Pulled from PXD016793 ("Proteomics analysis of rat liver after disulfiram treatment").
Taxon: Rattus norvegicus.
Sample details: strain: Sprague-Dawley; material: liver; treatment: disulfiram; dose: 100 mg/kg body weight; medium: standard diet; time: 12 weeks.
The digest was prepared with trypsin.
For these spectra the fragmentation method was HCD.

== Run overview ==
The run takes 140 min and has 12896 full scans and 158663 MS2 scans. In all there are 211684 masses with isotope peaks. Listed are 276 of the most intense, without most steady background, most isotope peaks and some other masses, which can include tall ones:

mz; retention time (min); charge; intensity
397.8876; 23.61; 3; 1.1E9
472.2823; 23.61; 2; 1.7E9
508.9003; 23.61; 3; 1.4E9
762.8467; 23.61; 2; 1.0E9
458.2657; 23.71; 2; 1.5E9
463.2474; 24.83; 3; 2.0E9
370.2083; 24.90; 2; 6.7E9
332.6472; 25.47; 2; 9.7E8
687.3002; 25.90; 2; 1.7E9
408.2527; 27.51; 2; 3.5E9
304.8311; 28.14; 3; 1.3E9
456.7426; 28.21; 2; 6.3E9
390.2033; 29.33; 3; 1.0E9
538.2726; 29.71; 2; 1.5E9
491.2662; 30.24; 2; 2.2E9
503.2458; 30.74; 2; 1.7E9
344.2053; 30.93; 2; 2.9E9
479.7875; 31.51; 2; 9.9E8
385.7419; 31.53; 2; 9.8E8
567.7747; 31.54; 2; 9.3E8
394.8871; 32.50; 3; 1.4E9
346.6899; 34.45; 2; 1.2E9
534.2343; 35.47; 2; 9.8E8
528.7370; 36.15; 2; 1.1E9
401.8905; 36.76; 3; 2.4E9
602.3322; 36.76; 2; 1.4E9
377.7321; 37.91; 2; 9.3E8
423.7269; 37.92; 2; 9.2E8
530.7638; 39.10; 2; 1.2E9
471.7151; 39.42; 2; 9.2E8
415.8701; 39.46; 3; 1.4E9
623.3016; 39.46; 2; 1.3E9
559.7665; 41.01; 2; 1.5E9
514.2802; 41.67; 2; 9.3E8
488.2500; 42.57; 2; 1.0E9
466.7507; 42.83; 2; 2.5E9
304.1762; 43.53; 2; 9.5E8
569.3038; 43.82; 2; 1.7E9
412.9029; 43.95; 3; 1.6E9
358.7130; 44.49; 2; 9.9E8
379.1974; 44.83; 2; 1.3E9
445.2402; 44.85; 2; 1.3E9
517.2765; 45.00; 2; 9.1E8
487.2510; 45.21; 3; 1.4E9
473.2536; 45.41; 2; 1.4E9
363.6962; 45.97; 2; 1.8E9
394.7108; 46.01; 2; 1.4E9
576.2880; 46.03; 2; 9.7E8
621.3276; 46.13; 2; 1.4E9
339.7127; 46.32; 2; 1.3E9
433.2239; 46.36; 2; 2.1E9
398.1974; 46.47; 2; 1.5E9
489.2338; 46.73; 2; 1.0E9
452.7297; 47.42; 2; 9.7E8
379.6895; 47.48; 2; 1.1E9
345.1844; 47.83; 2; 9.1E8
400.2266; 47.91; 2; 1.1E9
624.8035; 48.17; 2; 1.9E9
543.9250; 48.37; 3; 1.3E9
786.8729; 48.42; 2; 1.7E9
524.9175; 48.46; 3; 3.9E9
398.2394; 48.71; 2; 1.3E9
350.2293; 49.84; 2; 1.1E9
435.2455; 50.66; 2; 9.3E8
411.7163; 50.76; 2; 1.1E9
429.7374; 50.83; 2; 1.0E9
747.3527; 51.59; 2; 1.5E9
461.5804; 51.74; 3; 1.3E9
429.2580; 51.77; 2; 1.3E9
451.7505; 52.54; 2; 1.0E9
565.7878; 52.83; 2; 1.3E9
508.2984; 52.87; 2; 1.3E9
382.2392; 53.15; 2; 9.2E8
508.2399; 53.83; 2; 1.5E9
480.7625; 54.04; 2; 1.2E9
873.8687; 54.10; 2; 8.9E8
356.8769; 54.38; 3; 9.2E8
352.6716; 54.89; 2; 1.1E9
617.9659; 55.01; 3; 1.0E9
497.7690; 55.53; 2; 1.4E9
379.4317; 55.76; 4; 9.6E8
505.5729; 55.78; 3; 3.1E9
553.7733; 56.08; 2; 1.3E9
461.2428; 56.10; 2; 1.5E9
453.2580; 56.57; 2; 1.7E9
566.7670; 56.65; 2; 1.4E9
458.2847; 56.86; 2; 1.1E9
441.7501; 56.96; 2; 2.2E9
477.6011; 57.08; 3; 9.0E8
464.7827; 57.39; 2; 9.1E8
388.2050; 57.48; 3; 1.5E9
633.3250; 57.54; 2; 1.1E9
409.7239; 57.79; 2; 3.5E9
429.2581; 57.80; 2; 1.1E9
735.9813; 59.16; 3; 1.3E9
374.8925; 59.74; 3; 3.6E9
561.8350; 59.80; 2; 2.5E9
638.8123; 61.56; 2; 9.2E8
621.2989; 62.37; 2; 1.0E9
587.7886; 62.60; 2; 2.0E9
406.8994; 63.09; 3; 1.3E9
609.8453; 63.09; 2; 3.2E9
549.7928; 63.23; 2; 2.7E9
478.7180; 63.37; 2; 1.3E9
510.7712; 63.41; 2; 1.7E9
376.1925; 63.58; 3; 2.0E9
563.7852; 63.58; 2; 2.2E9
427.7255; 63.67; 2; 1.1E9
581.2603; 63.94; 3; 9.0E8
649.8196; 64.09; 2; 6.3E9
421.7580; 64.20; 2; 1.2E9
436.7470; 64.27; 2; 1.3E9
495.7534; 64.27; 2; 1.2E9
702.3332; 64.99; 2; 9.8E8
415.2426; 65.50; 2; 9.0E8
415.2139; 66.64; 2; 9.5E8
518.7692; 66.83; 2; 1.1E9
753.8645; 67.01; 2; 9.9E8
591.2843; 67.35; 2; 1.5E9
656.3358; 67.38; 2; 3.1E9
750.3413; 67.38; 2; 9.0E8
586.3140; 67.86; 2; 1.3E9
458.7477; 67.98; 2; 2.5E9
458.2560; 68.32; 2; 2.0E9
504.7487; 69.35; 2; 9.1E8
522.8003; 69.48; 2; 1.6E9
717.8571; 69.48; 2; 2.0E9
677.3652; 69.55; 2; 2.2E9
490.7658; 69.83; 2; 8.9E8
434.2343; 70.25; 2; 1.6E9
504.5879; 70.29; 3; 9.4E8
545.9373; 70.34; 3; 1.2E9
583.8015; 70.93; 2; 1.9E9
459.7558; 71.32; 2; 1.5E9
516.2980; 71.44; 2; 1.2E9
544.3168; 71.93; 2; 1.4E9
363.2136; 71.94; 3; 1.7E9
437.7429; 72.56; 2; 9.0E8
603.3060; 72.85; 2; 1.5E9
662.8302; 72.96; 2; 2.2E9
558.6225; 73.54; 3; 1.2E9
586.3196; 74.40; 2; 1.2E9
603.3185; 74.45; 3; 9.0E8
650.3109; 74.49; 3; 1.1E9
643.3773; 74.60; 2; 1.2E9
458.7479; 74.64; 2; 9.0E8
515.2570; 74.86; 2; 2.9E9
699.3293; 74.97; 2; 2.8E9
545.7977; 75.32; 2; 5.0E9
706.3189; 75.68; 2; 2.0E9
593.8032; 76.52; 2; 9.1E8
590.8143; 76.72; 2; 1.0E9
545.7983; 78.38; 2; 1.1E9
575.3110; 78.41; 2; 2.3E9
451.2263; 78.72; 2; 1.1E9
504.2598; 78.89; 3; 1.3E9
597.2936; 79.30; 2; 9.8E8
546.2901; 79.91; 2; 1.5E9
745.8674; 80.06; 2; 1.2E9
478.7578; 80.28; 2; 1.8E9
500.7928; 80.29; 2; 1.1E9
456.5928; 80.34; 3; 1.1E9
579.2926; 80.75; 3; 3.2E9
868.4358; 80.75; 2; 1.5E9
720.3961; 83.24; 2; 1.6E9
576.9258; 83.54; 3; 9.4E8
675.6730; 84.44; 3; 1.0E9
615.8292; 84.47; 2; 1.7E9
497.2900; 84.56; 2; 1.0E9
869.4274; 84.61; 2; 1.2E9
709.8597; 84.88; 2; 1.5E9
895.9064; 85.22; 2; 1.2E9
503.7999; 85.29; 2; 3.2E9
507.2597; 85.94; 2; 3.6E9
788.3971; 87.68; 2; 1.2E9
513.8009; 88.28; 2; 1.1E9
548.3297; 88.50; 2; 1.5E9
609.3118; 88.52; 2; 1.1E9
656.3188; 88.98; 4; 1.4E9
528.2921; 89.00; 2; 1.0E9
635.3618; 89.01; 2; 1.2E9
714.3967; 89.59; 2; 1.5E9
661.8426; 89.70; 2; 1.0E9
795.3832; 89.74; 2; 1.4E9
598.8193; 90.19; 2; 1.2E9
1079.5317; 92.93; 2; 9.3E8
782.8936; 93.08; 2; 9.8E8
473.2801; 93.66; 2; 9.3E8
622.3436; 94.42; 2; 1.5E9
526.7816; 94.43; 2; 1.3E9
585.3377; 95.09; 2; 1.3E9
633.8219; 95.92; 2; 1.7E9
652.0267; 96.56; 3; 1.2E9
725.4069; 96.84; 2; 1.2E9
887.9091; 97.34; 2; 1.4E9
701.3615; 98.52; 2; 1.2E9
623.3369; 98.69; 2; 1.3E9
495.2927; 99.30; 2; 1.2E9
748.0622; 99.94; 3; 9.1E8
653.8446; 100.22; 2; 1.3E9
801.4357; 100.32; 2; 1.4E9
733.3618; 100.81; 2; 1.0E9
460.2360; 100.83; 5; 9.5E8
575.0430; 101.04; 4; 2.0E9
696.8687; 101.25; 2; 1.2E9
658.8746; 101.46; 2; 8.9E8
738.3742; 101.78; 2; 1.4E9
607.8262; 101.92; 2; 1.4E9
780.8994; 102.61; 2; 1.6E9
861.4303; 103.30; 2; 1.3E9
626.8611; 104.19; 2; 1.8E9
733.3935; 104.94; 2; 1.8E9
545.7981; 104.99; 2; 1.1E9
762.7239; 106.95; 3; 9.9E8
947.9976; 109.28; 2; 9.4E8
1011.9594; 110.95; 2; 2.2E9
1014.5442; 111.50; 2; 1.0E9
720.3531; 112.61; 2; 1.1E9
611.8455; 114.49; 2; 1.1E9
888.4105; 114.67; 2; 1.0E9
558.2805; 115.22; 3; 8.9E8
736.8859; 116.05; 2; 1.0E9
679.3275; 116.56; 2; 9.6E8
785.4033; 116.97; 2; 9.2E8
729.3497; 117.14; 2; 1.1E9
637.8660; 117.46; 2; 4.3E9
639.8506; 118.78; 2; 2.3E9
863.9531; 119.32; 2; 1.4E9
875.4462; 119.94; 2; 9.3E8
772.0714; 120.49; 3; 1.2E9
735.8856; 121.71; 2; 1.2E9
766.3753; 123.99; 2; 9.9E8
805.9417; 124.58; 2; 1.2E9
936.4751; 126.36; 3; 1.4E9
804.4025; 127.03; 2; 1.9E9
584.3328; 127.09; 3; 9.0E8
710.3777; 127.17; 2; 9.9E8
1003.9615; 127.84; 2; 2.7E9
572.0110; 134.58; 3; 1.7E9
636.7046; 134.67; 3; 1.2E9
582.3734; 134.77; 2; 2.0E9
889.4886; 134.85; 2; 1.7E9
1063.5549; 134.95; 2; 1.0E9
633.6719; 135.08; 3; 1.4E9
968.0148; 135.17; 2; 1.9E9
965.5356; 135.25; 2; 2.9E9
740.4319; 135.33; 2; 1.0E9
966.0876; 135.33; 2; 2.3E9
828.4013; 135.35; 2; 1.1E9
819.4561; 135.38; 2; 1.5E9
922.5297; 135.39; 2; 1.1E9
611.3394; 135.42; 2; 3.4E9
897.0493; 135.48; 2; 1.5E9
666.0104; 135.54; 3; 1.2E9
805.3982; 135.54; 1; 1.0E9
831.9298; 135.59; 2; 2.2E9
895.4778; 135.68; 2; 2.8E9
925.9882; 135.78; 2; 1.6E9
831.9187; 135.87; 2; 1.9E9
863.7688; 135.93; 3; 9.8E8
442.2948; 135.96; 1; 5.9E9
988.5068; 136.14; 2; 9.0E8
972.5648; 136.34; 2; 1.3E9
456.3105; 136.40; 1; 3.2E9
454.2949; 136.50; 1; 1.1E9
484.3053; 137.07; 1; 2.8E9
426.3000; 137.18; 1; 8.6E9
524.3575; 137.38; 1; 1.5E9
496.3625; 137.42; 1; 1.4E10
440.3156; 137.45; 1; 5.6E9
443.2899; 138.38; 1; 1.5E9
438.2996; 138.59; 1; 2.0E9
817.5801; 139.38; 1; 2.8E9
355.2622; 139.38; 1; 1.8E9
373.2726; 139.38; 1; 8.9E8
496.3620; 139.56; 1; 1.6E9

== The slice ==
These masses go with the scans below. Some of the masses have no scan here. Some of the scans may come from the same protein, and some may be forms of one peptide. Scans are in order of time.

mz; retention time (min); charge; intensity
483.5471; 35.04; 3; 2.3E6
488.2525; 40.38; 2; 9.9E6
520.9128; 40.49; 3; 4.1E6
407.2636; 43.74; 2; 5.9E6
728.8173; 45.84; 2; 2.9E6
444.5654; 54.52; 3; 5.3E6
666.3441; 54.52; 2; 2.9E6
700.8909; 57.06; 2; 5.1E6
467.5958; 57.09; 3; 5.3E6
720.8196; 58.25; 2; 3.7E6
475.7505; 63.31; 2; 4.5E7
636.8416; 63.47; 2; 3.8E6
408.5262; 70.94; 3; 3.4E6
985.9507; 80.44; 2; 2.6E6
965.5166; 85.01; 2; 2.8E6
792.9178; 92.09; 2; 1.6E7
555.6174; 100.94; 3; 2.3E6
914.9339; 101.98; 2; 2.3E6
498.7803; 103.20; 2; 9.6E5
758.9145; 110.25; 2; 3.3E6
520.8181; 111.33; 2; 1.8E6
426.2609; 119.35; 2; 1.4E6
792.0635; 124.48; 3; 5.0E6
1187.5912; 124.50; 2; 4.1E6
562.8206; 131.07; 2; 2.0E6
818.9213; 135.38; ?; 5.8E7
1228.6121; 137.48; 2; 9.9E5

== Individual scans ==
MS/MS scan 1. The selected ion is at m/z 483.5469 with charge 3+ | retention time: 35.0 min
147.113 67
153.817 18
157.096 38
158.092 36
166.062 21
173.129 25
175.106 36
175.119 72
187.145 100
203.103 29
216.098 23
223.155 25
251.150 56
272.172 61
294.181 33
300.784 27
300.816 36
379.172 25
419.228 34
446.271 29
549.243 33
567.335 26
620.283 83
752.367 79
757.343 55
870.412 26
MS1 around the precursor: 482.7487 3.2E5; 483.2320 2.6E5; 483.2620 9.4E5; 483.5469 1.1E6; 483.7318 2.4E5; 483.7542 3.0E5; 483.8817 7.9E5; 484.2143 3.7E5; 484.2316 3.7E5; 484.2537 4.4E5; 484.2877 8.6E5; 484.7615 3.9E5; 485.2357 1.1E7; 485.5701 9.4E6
Peaks accounted for:
ion	m/z
y1 +R	175.119
y4 +ENM	549.243
y5 +A	620.283
y6 +H	757.343
y6++	379.172
b2 +TT	203.103
y1-NH3	158.092
a2	175.106
Interpretation: TTNDM[Oxidation]IHAENMR (0.99)
Protein: Moesin (Msn, O35763)

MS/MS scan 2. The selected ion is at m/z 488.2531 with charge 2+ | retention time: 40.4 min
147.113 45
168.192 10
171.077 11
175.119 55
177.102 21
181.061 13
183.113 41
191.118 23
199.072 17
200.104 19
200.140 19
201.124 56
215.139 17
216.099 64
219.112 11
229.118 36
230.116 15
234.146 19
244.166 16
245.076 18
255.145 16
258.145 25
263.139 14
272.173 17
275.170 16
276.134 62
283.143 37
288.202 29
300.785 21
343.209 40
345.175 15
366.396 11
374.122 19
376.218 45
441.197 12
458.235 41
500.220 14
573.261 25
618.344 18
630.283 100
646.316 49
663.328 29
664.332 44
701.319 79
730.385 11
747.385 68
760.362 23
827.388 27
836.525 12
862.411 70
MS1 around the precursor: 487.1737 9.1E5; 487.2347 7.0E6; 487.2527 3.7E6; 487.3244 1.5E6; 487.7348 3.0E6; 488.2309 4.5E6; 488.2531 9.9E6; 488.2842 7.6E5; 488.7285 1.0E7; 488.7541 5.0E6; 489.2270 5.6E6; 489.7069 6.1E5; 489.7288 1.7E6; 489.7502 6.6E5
Peaks accounted for:
ion	m/z
y1 +K	147.113
y2 +Q	275.170
y3 +T	376.218
y5 +EI	618.344
y6 +E	747.385
y7 +D	862.411
b2 +LD	229.118
y2-NH3	258.145
a2	201.124
Interpretation: LDEEITQK (0.90)
Protein: Myosin heavy chain 11 (Myh11, A0A8I5ZNN9)

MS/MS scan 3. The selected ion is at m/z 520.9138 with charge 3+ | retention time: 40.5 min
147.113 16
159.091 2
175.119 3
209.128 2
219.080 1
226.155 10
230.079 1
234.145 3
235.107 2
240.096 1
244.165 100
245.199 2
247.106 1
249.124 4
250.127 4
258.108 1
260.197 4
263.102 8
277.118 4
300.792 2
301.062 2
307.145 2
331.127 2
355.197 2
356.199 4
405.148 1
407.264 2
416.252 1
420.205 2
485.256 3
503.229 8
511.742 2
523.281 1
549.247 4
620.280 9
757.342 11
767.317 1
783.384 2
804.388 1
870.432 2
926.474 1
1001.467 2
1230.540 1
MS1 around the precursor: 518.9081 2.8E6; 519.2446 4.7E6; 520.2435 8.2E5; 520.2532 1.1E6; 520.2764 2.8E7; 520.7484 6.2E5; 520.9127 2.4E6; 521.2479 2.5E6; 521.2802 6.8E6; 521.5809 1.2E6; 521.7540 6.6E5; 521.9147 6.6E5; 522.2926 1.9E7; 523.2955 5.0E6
Compared with scan 1, the neutral mass is about 112.10 Da heavier. The peaks in common include that scan's y1, y4, y5 and y6.
Peaks accounted for:
ion	m/z
y1 +R	175.119
y3 +NM	420.205
y4 +E	549.247
y5 +A	620.280
y6 +H	757.342
y7 +I	870.432
y8 +M	1001.467
y10 +ND	1230.540
b7	804.388
Interpretation: KTTNDMIHAENMR (0.90)
Protein: Moesin (Msn, O35763)

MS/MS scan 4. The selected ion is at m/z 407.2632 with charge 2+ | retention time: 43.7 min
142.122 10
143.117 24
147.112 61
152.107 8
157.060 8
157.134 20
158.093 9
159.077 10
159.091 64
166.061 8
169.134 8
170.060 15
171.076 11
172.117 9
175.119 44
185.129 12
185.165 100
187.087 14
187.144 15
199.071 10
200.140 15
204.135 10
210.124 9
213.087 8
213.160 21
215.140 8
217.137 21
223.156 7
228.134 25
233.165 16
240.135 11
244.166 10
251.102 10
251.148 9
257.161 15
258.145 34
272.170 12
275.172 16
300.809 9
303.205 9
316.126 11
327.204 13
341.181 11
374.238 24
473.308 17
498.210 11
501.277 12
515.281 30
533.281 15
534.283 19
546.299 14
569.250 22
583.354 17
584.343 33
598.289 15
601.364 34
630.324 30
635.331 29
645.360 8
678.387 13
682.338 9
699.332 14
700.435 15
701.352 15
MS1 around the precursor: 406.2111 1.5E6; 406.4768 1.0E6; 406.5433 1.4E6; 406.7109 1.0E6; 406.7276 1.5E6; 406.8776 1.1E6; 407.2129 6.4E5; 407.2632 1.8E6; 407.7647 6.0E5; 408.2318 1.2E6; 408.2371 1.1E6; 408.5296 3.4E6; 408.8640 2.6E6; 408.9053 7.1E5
Peaks accounted for:
ion	m/z
y1 +K	147.112
y2 +Q	275.172
y3 +V	374.238
y4 +V	473.308
y5 +Q	601.364
y6 +V	700.435
b2 +LV	213.160
y2-H2O	257.161
y2-NH3	258.145
y5-NH3	584.343
a2	185.165
internal VQV	327.204
Interpretation: LVQVVQK (0.99)
Protein: Thymidine phosphorylase (Sco2, A0A8I5ZWG1)

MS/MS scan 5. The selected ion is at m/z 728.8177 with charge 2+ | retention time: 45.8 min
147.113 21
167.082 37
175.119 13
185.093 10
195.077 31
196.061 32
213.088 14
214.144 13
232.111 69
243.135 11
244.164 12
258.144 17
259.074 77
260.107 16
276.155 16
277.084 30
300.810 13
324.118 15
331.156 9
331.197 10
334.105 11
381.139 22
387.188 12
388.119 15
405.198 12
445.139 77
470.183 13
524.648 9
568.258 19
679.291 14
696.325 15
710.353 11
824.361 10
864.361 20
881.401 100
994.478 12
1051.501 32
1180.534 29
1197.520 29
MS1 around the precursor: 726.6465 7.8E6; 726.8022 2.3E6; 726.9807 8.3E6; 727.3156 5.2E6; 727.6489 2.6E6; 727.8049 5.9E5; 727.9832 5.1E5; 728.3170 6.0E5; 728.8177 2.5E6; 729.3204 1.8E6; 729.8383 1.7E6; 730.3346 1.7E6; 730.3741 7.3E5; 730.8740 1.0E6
Peaks accounted for:
ion	m/z
y1 +K	147.113
y2 +E	276.155
y3 +E	405.198
y4 +Y	568.258
y5 +Q	696.325
y7 +GQ	881.401
y8 +L	994.478
y9 +G	1051.501
y10 +E	1180.534
b2 +EM[Oxidation]	277.084
y2-H2O	258.144
y3-H2O	387.188
y5-NH3	679.291
y7-NH3	864.361
b2-CH4SO	213.088
b2-H2O	259.074
b3-H2O	388.119
b4-H2O	445.139
internal M[Oxidation]EG	334.105
Interpretation: EM[Oxidation]EGLGQQYEEK (0.99)
Protein: Myosin heavy chain 11 (Myh11, A0A8I5ZNN9)

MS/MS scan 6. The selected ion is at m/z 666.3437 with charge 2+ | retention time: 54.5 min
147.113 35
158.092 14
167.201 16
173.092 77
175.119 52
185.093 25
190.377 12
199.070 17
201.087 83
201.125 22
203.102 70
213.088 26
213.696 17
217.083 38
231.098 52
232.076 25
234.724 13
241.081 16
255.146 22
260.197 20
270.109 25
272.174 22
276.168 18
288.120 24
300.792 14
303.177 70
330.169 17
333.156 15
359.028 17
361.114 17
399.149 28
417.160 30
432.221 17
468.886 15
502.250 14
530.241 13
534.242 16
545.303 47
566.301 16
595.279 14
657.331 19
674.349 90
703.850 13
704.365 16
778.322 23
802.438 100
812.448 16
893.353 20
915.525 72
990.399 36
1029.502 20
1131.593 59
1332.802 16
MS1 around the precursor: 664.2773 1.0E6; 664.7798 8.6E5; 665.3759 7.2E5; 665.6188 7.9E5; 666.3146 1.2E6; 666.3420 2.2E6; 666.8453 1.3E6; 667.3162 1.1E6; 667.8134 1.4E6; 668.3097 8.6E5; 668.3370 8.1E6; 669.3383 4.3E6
Peaks accounted for:
ion	m/z
y1 +R	175.119
y2 +Q	303.177
y3 +E	432.221
y4 +L	545.303
y5 +E	674.349
y6 +K	802.438
y7 +L	915.525
y9 +SE	1131.593
y9++	566.301
b2 +AE	201.087
b3 +S	288.120
b4 +E	417.160
b5 +L	530.241
b9	1029.502
y1-NH3	158.092
b3-H2O	270.109
b4-H2O	399.149
a2	173.092
a5	502.250
precursor-H2O++	657.331
internal ES-H2O	199.070
internal ES	217.083
Interpretation: AESELKELEQR (0.99)
Protein: Myosin heavy chain 11 (Myh11, A0A8I5ZNN9)

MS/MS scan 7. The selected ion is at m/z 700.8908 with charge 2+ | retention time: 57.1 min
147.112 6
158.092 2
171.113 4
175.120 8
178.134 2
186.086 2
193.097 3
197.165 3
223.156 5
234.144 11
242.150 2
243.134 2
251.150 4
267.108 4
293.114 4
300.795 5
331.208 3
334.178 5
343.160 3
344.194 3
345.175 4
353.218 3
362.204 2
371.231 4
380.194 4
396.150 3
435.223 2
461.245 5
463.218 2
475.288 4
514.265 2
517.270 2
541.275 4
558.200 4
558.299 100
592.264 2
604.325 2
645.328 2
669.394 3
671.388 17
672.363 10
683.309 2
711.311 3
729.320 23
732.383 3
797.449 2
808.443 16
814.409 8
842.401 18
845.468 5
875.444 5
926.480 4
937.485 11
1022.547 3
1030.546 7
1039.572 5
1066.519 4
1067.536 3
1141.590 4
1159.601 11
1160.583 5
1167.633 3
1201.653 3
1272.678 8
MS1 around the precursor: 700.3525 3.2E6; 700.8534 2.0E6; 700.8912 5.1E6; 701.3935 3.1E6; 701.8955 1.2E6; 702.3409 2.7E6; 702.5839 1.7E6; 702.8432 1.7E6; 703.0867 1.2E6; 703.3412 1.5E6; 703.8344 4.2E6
Peaks accounted for:
ion	m/z
y1 +K	147.112
y2 +S	234.144
y3 +Q	362.204
y4 +L	475.288
y5 +E	604.325
y6 +Q	732.383
y7 +L	845.468
y9 +GQ	1030.546
y10 +E	1159.601
y11 +L	1272.678
b3 +KLE	371.231
b6 +GQL	669.394
b7 +Q	797.449
b8 +E	926.480
b9 +L	1039.572
b10 +Q	1167.633
y3-H2O	344.194
y3-NH3	345.175
y10-H2O	1141.590
b3-H2O	353.218
b9-NH3	1022.547
Interpretation: KLEGQLQELQSK (0.99)
Protein: Myosin heavy chain 11 (Myh11, A0A8I5ZNN9)
Probable co-eluting peptide: LGYEEHIPGQTR (2+, m/z 700.35): b2 171.113, y1 175.120, y4 461.245, b4 463.218, y5 558.299, b5 592.264, b6 729.320, y7 808.443, b7 842.401, y8 937.485, y9 1066.519

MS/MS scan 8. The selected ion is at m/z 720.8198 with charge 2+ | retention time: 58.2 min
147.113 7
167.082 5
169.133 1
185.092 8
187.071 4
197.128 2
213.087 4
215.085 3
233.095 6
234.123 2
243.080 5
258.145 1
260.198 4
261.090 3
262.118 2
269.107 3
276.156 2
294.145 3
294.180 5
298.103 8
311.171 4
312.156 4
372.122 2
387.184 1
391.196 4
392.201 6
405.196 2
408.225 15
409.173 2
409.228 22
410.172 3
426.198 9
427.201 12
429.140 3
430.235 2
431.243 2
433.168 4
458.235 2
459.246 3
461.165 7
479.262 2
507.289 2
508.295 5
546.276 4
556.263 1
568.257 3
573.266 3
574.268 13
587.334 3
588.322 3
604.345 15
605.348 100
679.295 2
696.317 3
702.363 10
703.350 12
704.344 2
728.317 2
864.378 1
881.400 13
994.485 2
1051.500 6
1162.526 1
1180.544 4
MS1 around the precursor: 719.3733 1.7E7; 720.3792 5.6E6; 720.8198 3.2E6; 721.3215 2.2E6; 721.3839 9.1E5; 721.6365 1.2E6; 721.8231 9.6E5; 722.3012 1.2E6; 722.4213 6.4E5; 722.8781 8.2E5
Relative to scan 5, the neutral mass is about 16.00 Da lighter. Recurring here: that scan's y2, y3, y4, y5, y7, y8, y9 and y10. Shifted by that mass: that scan's b2 to 261.090.
Peaks accounted for:
ion	m/z
y1 +K	147.113
y2 +E	276.156
y3 +E	405.196
y4 +Y	568.257
y5 +Q	696.317
y7 +GQ	881.400
y8 +L	994.485
y9 +G	1051.500
y10 +E	1180.544
b2 +EM	261.090
y2-H2O	258.145
y3-H2O	387.184
y5-NH3	679.295
y7-NH3	864.378
y10-H2O	1162.526
b2-H2O	243.080
b3-H2O	372.122
b4-H2O	429.140
a2	233.095
Interpretation: EMEGLGQQYEEK (0.99)
Protein: Myosin heavy chain 11 (Myh11, A0A8I5ZNN9)

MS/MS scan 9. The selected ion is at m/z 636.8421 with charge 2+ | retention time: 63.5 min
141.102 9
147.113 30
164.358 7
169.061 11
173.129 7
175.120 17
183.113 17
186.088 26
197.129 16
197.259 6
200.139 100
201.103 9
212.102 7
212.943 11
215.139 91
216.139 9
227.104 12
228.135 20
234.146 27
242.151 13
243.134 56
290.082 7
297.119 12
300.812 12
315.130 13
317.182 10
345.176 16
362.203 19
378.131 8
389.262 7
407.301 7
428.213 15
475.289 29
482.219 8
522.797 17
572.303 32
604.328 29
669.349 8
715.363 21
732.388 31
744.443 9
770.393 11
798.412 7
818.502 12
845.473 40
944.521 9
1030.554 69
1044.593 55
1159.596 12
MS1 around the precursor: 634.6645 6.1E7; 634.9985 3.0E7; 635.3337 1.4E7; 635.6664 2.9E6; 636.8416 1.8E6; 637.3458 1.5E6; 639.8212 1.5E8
Compared with scan 7, the neutral mass is about 128.10 Da lighter. The peaks in common include that scan's y2, y3, y4, y5, y6, y7, y9 and y10. Shifted by that mass: that scan's b3 to 243.134 (b2 here), b7 to 669.349 (b6 here).
Peaks accounted for:
ion	m/z
y1 +K	147.113
y2 +S	234.146
y3 +Q	362.203
y4 +L	475.289
y5 +E	604.328
y6 +Q	732.388
y7 +L	845.473
y9 +GQ	1030.554
y10 +E	1159.596
b2 +LE	243.134
b4 +GQ	428.213
b6 +LQ	669.349
y3-NH3	345.176
y6-NH3	715.363
a2	215.139
internal GQ	186.088
internal QL	242.151
internal EGQ-H2O	297.119
internal EGQ	315.130
Interpretation: LEGQLQELQSK (0.99)
Protein: Myosin heavy chain 11 (Myh11, A0A8I5ZNN9)

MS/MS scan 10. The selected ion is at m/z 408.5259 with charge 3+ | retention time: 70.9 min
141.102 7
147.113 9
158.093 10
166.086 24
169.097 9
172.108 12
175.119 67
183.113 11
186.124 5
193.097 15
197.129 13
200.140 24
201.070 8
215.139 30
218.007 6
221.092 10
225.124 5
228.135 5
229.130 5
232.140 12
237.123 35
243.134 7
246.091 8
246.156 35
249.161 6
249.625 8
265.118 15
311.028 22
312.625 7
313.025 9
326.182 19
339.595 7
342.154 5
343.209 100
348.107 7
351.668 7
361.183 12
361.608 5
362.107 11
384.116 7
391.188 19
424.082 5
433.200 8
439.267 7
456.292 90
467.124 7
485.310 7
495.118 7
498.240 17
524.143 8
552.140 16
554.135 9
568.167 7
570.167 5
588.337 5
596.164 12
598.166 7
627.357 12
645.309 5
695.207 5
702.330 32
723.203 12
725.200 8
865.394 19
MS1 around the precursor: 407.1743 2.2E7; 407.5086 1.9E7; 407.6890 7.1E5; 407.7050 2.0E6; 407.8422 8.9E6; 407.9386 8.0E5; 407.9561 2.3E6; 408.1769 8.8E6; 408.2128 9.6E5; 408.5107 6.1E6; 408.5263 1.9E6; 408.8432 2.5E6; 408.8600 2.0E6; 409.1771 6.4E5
Peaks accounted for:
ion	m/z
y1 +R	175.119
y2 +G	232.140
y3 +E	361.183
y4 +H	498.240
y4++	249.625
y5 +F	645.309
y6 +G	702.330
y6++	351.668
y7 +Y	865.394
y7++	433.200
b2 +MN	246.091
y1-NH3	158.093
internal GFH	342.154
Interpretation: MNLYGFHEGR (0.99)
Protein: Tenascin XB (Tnxb, A0A8I6AJ44)

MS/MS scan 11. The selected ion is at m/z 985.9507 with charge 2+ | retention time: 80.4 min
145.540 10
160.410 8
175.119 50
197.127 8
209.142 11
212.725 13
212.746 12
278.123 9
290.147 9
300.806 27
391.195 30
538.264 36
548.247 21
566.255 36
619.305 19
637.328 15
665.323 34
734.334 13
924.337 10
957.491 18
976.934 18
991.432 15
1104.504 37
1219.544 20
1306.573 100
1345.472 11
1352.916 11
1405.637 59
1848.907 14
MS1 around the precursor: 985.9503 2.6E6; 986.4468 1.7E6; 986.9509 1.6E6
Peaks accounted for:
ion	m/z
y1 +R	175.119
y3 +SE	391.195
y5 +LD	619.305
y6 +D	734.334
y8 +QE	991.432
y9 +L	1104.504
y10 +D	1219.544
y11 +S	1306.573
y12 +V	1405.637
b5	566.255
b6 +V	665.323
b5-H2O	548.247
a5	538.264
a6	637.328
precursor-H2O++	976.934
Interpretation: ELEGHVSDLQEDLDSER (0.99)
Protein: Myosin heavy chain 11 (Myh11, A0A8I5ZNN9)

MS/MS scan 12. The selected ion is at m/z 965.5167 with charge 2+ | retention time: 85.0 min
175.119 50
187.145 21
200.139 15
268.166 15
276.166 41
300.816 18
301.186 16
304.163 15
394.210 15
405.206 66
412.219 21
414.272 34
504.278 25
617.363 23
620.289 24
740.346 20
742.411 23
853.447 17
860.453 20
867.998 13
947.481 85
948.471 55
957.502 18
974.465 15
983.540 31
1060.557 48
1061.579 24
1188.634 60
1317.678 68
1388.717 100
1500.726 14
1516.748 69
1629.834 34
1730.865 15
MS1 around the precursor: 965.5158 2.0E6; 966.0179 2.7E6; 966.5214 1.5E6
Peaks accounted for:
ion	m/z
y1 +R	175.119
y2 +E	304.163
y3 +T	405.206
y4 +V	504.278
y5 +L	617.363
y7 +NE	860.453
y8 +S	947.481
y9 +L	1060.557
y10 +Q	1188.634
y11 +E	1317.678
y12 +A	1388.717
y13 +Q	1516.748
y14 +L	1629.834
y15 +T	1730.865
b2 +KA	200.139
b3 +T	301.186
b4 +L	414.272
b7 +QAE	742.411
b9 +QL	983.540
b8-NH3	853.447
Interpretation: KATLQAEQLSNELVTER (0.99)
Protein: Myosin heavy chain 11 (Myh11, A0A8I5ZNN9)

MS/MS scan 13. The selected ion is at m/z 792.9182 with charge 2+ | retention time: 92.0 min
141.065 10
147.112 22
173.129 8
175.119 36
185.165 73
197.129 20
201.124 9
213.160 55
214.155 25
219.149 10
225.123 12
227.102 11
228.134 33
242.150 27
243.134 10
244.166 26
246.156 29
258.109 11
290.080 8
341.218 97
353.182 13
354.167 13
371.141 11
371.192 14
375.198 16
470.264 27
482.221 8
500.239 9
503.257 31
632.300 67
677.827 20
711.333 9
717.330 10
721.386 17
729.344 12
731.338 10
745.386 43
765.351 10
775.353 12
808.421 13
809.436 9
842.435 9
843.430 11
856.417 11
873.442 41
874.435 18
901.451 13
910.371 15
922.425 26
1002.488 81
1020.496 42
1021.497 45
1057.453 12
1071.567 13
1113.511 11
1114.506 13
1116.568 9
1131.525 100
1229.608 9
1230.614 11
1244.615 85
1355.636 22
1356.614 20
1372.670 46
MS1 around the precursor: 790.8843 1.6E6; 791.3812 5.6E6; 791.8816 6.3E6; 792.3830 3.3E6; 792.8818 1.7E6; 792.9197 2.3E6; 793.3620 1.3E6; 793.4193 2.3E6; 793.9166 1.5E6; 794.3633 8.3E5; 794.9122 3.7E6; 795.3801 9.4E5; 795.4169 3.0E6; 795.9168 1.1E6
Peaks accounted for:
ion	m/z
y1 +R	175.119
y2 +A	246.156
y3 +E	375.198
y4 +Q	503.257
y5 +E	632.300
y6 +I	745.386
y7 +Q	873.442
y8 +E	1002.488
y9 +E	1131.525
y10 +L	1244.615
y11 +Q	1372.670
b2 +IV	213.160
b3 +Q	341.218
y7-NH3	856.417
y9-H2O	1113.511
y9-NH3	1114.506
y11-NH3	1355.636
y11-H2O++	677.827
a2	185.165
internal QL-CO	214.155
internal LE-H2O	225.123
internal VQ	228.134
internal QL	242.150
internal LE	243.134
internal EQ	258.109
internal QLE-H2O	353.182
internal QLE	371.192
internal VQLE	470.264
Interpretation: IVQLEEQIEQEAR (0.99)
Protein: Myosin heavy chain 11 (Myh11, A0A8I5ZNN9)

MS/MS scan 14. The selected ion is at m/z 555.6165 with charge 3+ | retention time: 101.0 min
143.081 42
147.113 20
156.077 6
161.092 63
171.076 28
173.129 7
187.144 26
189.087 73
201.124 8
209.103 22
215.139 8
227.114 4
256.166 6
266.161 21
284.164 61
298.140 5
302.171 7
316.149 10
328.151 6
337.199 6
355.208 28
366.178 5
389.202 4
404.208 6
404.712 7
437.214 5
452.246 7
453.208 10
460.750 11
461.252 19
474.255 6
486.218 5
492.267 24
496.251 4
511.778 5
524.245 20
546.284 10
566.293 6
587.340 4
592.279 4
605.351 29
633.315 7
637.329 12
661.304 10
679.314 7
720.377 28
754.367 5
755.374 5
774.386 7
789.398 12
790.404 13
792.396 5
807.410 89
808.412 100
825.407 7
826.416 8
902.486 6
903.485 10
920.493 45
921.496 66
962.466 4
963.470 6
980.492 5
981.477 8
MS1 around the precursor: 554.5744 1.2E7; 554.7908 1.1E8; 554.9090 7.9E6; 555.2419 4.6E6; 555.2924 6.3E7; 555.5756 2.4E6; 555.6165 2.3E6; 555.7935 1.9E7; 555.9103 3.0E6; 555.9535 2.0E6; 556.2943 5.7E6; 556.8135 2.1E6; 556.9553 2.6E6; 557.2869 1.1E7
Peaks accounted for:
ion	m/z
y1 +K	147.113
y8	790.404
y9++ +D	453.208
y15++	754.367
b4	474.255
b5 +L	587.340
b13-H2O++	637.329
Interpretation: RYGPLTADGTTASEPK with an M+1 precursor (0.40)
Protein: Tenascin XB (Tnxb, A0A8I6AJ44), if the peptide is right

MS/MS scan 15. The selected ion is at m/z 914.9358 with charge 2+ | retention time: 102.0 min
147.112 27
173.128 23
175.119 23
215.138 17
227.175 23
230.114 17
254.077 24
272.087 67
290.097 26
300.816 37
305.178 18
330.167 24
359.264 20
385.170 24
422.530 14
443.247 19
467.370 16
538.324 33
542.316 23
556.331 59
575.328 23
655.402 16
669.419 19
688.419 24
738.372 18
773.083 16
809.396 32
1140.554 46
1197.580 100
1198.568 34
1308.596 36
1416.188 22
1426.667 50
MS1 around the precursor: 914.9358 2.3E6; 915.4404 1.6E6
Peaks accounted for:
ion	m/z
y1 +K	147.112
y6	738.372
y7 +A	809.396
y10 +PSF	1140.554
y11 +G	1197.580
y13 +TQ	1426.667
b3 +DSS	290.097
y12-NH3	1308.596
b3-H2O	272.087
b4-H2O	385.170
internal IT	215.138
internal TQ	230.114
Interpretation: DSSITQGPSFAYGELEK (0.90)
Protein: Myosin heavy chain 11 (Myh11, A0A8I5ZNN9)

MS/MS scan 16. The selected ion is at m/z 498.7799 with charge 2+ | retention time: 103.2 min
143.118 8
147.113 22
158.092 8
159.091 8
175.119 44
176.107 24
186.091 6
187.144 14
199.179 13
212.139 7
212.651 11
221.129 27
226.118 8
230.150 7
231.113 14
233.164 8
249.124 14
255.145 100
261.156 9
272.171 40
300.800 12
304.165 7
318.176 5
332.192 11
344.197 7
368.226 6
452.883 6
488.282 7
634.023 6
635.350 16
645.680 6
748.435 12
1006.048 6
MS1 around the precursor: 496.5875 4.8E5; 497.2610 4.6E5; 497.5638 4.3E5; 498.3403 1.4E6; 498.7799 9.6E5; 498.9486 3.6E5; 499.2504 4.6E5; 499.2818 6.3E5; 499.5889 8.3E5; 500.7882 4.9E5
Peaks accounted for:
ion	m/z
y1 +K	147.113
y2 +N	261.156
y3 +A	332.192
y5 +GV	488.282
y6 +F	635.350
y6++	318.176
y7 +L	748.435
b2 +FT	249.124
b2-H2O	231.113
b3-H2O	344.197
a2	221.129
internal FGV	304.165
Interpretation: FTLFGVANK (0.99)
Protein: Tenascin XB (Tnxb, A0A8I6AJ44)

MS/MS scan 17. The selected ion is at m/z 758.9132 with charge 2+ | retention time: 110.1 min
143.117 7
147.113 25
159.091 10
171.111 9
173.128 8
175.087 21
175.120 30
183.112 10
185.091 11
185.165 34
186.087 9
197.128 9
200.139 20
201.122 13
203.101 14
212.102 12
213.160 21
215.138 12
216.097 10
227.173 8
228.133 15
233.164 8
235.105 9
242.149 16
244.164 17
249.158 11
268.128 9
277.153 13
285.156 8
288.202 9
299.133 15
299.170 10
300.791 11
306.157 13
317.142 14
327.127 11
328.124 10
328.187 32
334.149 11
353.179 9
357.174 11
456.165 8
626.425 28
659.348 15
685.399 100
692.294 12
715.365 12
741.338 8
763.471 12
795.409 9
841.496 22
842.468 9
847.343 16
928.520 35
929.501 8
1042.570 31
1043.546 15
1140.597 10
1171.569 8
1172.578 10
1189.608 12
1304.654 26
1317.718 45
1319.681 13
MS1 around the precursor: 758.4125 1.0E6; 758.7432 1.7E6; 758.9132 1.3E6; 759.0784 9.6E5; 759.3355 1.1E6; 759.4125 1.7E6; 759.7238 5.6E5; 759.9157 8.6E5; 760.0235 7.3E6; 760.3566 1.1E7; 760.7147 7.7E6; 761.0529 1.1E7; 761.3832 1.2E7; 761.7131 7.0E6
Peaks accounted for:
ion	m/z
y1 +R	175.120
y2 +L	288.202
y6	685.399
y8 +GV	841.496
y9 +S	928.520
y10 +N	1042.570
y12 +DF	1304.654
b2 +VL	213.160
b3 +D	328.187
a2	185.165
internal PNS	299.133
Interpretation: VLDFNSGVPNSVLR (0.99)
Protein: [Pyruvate dehydrogenase [acetyl-transferring]]-phosphatase 2, mitochondrial (Pdp2, O88484)

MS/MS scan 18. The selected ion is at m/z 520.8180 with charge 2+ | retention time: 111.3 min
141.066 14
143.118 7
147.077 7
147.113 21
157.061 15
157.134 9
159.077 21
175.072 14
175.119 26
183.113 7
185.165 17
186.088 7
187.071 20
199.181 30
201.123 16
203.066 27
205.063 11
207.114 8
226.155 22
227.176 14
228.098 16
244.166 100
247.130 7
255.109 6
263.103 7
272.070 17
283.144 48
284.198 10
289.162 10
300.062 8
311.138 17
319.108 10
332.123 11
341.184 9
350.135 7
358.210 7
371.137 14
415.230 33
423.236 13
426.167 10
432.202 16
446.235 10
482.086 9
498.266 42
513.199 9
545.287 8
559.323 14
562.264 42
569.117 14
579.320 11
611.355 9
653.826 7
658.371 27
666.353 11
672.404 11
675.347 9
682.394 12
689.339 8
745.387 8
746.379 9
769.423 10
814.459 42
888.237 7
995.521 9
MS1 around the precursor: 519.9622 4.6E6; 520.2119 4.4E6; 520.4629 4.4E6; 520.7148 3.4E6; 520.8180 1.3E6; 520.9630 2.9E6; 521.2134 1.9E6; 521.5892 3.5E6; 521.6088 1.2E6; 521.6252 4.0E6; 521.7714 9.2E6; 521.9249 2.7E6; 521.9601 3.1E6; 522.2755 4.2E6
Peaks accounted for:
ion	m/z
y1 +R	175.119
y3 +PC[Carbamidomethyl]	432.202
y4 +L	545.287
y5 +L	658.371
y7 +GV	814.459
b2 +LL	227.176
b3 +G	284.198
a2	199.181
Interpretation: LLGVLLPC[Carbamidomethyl]R (0.99)
Protein: [Pyruvate dehydrogenase [acetyl-transferring]]-phosphatase 2, mitochondrial (Pdp2, O88484)

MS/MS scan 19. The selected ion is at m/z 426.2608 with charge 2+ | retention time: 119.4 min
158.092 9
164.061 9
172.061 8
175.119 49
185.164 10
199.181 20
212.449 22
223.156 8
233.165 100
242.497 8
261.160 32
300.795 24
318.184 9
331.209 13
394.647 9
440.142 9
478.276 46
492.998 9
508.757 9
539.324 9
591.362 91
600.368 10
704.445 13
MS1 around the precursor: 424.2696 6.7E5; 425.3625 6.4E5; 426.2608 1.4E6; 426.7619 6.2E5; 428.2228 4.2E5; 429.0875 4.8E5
Peaks accounted for:
ion	m/z
y1 +R	175.119
y3 +GV	331.209
y4 +F	478.276
y5 +L	591.362
y6 +L	704.445
b2 +FL	261.160
y1-NH3	158.092
a2	233.165
internal LFG	318.184
Interpretation: FLLFGVR (0.99)
Protein: Tenascin XB (Tnxb, A0A8I6AJ44)

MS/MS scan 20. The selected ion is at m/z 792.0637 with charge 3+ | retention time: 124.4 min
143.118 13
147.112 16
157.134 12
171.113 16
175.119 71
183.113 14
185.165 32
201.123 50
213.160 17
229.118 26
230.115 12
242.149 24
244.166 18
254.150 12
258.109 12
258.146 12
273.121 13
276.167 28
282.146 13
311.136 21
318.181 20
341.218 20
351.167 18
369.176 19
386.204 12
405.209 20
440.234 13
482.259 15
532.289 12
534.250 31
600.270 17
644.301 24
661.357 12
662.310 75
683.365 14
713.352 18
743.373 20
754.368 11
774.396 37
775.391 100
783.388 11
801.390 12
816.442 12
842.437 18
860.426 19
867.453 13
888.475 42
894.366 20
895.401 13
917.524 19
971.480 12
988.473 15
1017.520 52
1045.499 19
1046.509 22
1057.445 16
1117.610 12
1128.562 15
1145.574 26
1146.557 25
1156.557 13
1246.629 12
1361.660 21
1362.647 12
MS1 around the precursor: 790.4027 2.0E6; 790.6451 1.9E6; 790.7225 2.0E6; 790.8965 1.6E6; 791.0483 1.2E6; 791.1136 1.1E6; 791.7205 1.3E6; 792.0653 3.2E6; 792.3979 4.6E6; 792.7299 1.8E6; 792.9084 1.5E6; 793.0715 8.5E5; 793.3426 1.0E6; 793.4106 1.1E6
Peaks accounted for:
ion	m/z
y1 +R	175.119
y2 +T	276.167
y3 +E	405.209
y4 +E	534.250
y5 +Q	662.310
y6 +L	775.391
y7 +L	888.475
y8 +E	1017.520
y9 +Q	1145.574
y10 +T	1246.629
y11 +D	1361.660
b2 +EV	229.118
b11	1128.562
y5-H2O	644.301
b3-H2O	282.146
b4-H2O	369.176
b5-H2O	482.259
b8-H2O	754.368
b9-H2O	867.453
a2	201.123
internal VA-CO	143.118
internal VA	171.113
internal TQ	230.115
internal QL	242.149
internal QE	258.109
internal VAS	258.146
internal GSQ	273.121
internal LGSQ	386.204
Interpretation: EVASLGSQLQDTQELLQEETR (0.99)
Protein: Myosin heavy chain 11 (Myh11, A0A8I5ZNN9)

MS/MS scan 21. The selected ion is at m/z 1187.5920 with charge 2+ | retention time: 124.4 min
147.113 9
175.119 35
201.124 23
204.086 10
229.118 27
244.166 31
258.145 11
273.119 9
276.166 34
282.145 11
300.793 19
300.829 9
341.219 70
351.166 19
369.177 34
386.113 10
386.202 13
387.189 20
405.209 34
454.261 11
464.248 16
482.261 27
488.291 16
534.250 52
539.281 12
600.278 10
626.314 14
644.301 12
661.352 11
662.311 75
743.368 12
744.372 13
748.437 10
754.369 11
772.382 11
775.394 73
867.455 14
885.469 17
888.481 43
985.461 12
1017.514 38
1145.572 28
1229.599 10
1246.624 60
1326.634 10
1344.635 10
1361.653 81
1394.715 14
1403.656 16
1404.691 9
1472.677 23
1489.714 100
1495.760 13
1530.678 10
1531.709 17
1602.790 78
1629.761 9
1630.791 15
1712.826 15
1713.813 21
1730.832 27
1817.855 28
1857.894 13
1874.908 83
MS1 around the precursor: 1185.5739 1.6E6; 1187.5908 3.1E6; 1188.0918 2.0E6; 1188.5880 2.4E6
Same neutral mass as scan 20, in a different charge state and at about the same time. The peaks in common include that scan's y4, y5, y6, y7, y8, y9, y10 and y11.
Peaks accounted for:
ion	m/z
y1 +R	175.119
y2 +T	276.166
y3 +E	405.209
y4 +E	534.250
y5 +Q	662.311
y6 +L	775.394
y7 +L	888.481
y8 +E	1017.514
y9 +Q	1145.572
y10 +T	1246.624
y11 +D	1361.653
y12 +Q	1489.714
y13 +L	1602.790
y14 +Q	1730.832
y16 +GS	1874.908
b2 +EV	229.118
b4 +AS	387.189
b8	772.382
b9 +L	885.469
b12 +QDT	1229.599
y5-H2O	644.301
y11-NH3	1344.635
y12-NH3	1472.677
y14-H2O	1712.826
y14-NH3	1713.813
y16-NH3	1857.894
b3-H2O	282.145
b4-H2O	369.177
b5-H2O	482.261
b6-H2O	539.281
b7-H2O	626.314
b8-H2O	754.369
b9-H2O	867.455
a2	201.124
internal VAS	258.145
internal GSQ	273.119
internal LGSQ	386.202
Interpretation: EVASLGSQLQDTQELLQEETR (0.99)
Protein: Myosin heavy chain 11 (Myh11, A0A8I5ZNN9)

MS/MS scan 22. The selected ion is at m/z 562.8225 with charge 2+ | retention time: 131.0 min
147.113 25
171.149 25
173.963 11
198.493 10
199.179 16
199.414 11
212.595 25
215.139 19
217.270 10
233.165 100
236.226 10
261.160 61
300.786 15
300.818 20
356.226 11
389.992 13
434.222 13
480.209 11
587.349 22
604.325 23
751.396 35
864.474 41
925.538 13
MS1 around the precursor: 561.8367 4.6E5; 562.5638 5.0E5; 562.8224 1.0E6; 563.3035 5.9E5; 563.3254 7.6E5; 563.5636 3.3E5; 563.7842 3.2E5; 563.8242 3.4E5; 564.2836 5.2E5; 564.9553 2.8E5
Peaks accounted for:
ion	m/z
y1 +K	147.113
y4 +TGE	434.222
y6 +GL	604.325
y7 +F	751.396
y8 +L	864.474
b2 +FL	261.160
a2	233.165
internal LT	215.139
Interpretation: FLLFGLTGEK (0.99)
Protein: Tenascin XB (Tnxb, A0A8I6AJ44)

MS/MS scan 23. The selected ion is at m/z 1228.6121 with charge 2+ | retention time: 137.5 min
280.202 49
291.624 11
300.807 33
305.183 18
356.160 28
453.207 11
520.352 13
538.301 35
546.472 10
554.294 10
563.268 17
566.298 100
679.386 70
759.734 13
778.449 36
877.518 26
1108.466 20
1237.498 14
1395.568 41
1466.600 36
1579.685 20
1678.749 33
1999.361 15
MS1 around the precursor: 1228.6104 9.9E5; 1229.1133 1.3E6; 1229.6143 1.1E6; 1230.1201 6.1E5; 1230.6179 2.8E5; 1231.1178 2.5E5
Peaks accounted for:
ion	m/z
y3 +ASK	305.183
y5 +EE	563.268
y10	1108.466
y11 +E	1237.498
y13 +SA	1395.568
y14 +A	1466.600
y15 +L	1579.685
y16 +V	1678.749
b3 +[Gln->pyro-Glu]-QFP	356.160
b4 +P	453.207
b5 +I	566.298
b6 +L	679.386
b7 +V	778.449
b8 +V	877.518
a5	538.301
internal PPILV	520.352
Interpretation: [Gln->pyro-Glu]-QFPPILVVLASAESEDDVEEASK (0.99)
Protein: Collagen type VI alpha 6 chain (Col6a6, D3ZL10)

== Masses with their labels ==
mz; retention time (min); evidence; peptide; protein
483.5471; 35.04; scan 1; TTNDM[Oxidation]IHAENMR; Msn
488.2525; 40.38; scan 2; LDEEITQK; Myh11
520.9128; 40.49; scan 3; KTTNDMIHAENMR; Msn
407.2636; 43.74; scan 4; LVQVVQK; Sco2
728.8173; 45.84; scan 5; EM[Oxidation]EGLGQQYEEK; Myh11
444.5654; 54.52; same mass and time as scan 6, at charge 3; AESELKELEQR; Myh11
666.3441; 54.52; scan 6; AESELKELEQR; Myh11
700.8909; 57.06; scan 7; KLEGQLQELQSK; Myh11
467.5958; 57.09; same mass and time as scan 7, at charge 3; KLEGQLQELQSK; Myh11
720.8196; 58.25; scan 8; EMEGLGQQYEEK; Myh11
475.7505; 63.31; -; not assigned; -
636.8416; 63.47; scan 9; LEGQLQELQSK; Myh11
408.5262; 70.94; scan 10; MNLYGFHEGR; Tnxb
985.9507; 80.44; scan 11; ELEGHVSDLQEDLDSER; Myh11
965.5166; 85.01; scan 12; KATLQAEQLSNELVTER; Myh11
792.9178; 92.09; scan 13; IVQLEEQIEQEAR; Myh11
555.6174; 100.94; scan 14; RYGPLTADGTTASEPK with an M+1 precursor (only a guess); Tnxb, if the peptide is right
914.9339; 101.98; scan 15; DSSITQGPSFAYGELEK; Myh11
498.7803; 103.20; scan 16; FTLFGVANK; Tnxb
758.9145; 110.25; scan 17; VLDFNSGVPNSVLR; Pdp2
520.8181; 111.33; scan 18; LLGVLLPC[Carbamidomethyl]R; Pdp2
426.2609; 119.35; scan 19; FLLFGVR; Tnxb
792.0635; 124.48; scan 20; EVASLGSQLQDTQELLQEETR; Myh11
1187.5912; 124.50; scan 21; EVASLGSQLQDTQELLQEETR; Myh11
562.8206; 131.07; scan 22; FLLFGLTGEK; Tnxb
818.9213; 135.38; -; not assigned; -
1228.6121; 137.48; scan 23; [Gln->pyro-Glu]-QFPPILVVLASAESEDDVEEASK; Col6a6

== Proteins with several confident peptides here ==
- Scans 1 and 3: 2 peptides of Moesin (Msn, O35763). These scans cover residues 538-550 of its 577 residues.
- Scans 2, 5, 6, 7, 8, 9, 11, 12, 13, 15, 20 and 21: 10 peptides of Myosin heavy chain 11 (Myh11, A0A8I5ZNN9). These scans cover residues 207-223, 878-888, 1106-1113, 1122-1138, 1263-1274, 1316-1336, 1407-1418, 1768-1784 and 1830-1842 of its 1980 residues.
- Scans 10, 16, 19 and 22: 4 peptides of Tenascin XB (Tnxb, A0A8I6AJ44). These scans cover residues 1454-1462, 1778-1787, 1980-1986 and 3684-3693 of its 4433 residues. Scan 14 may belong here too.
- Scans 17 and 18: 2 peptides of [Pyruvate dehydrogenase [acetyl-transferring]]-phosphatase 2, mitochondrial (Pdp2, O88484). These scans cover residues 96-109 and 339-347 of its 530 residues.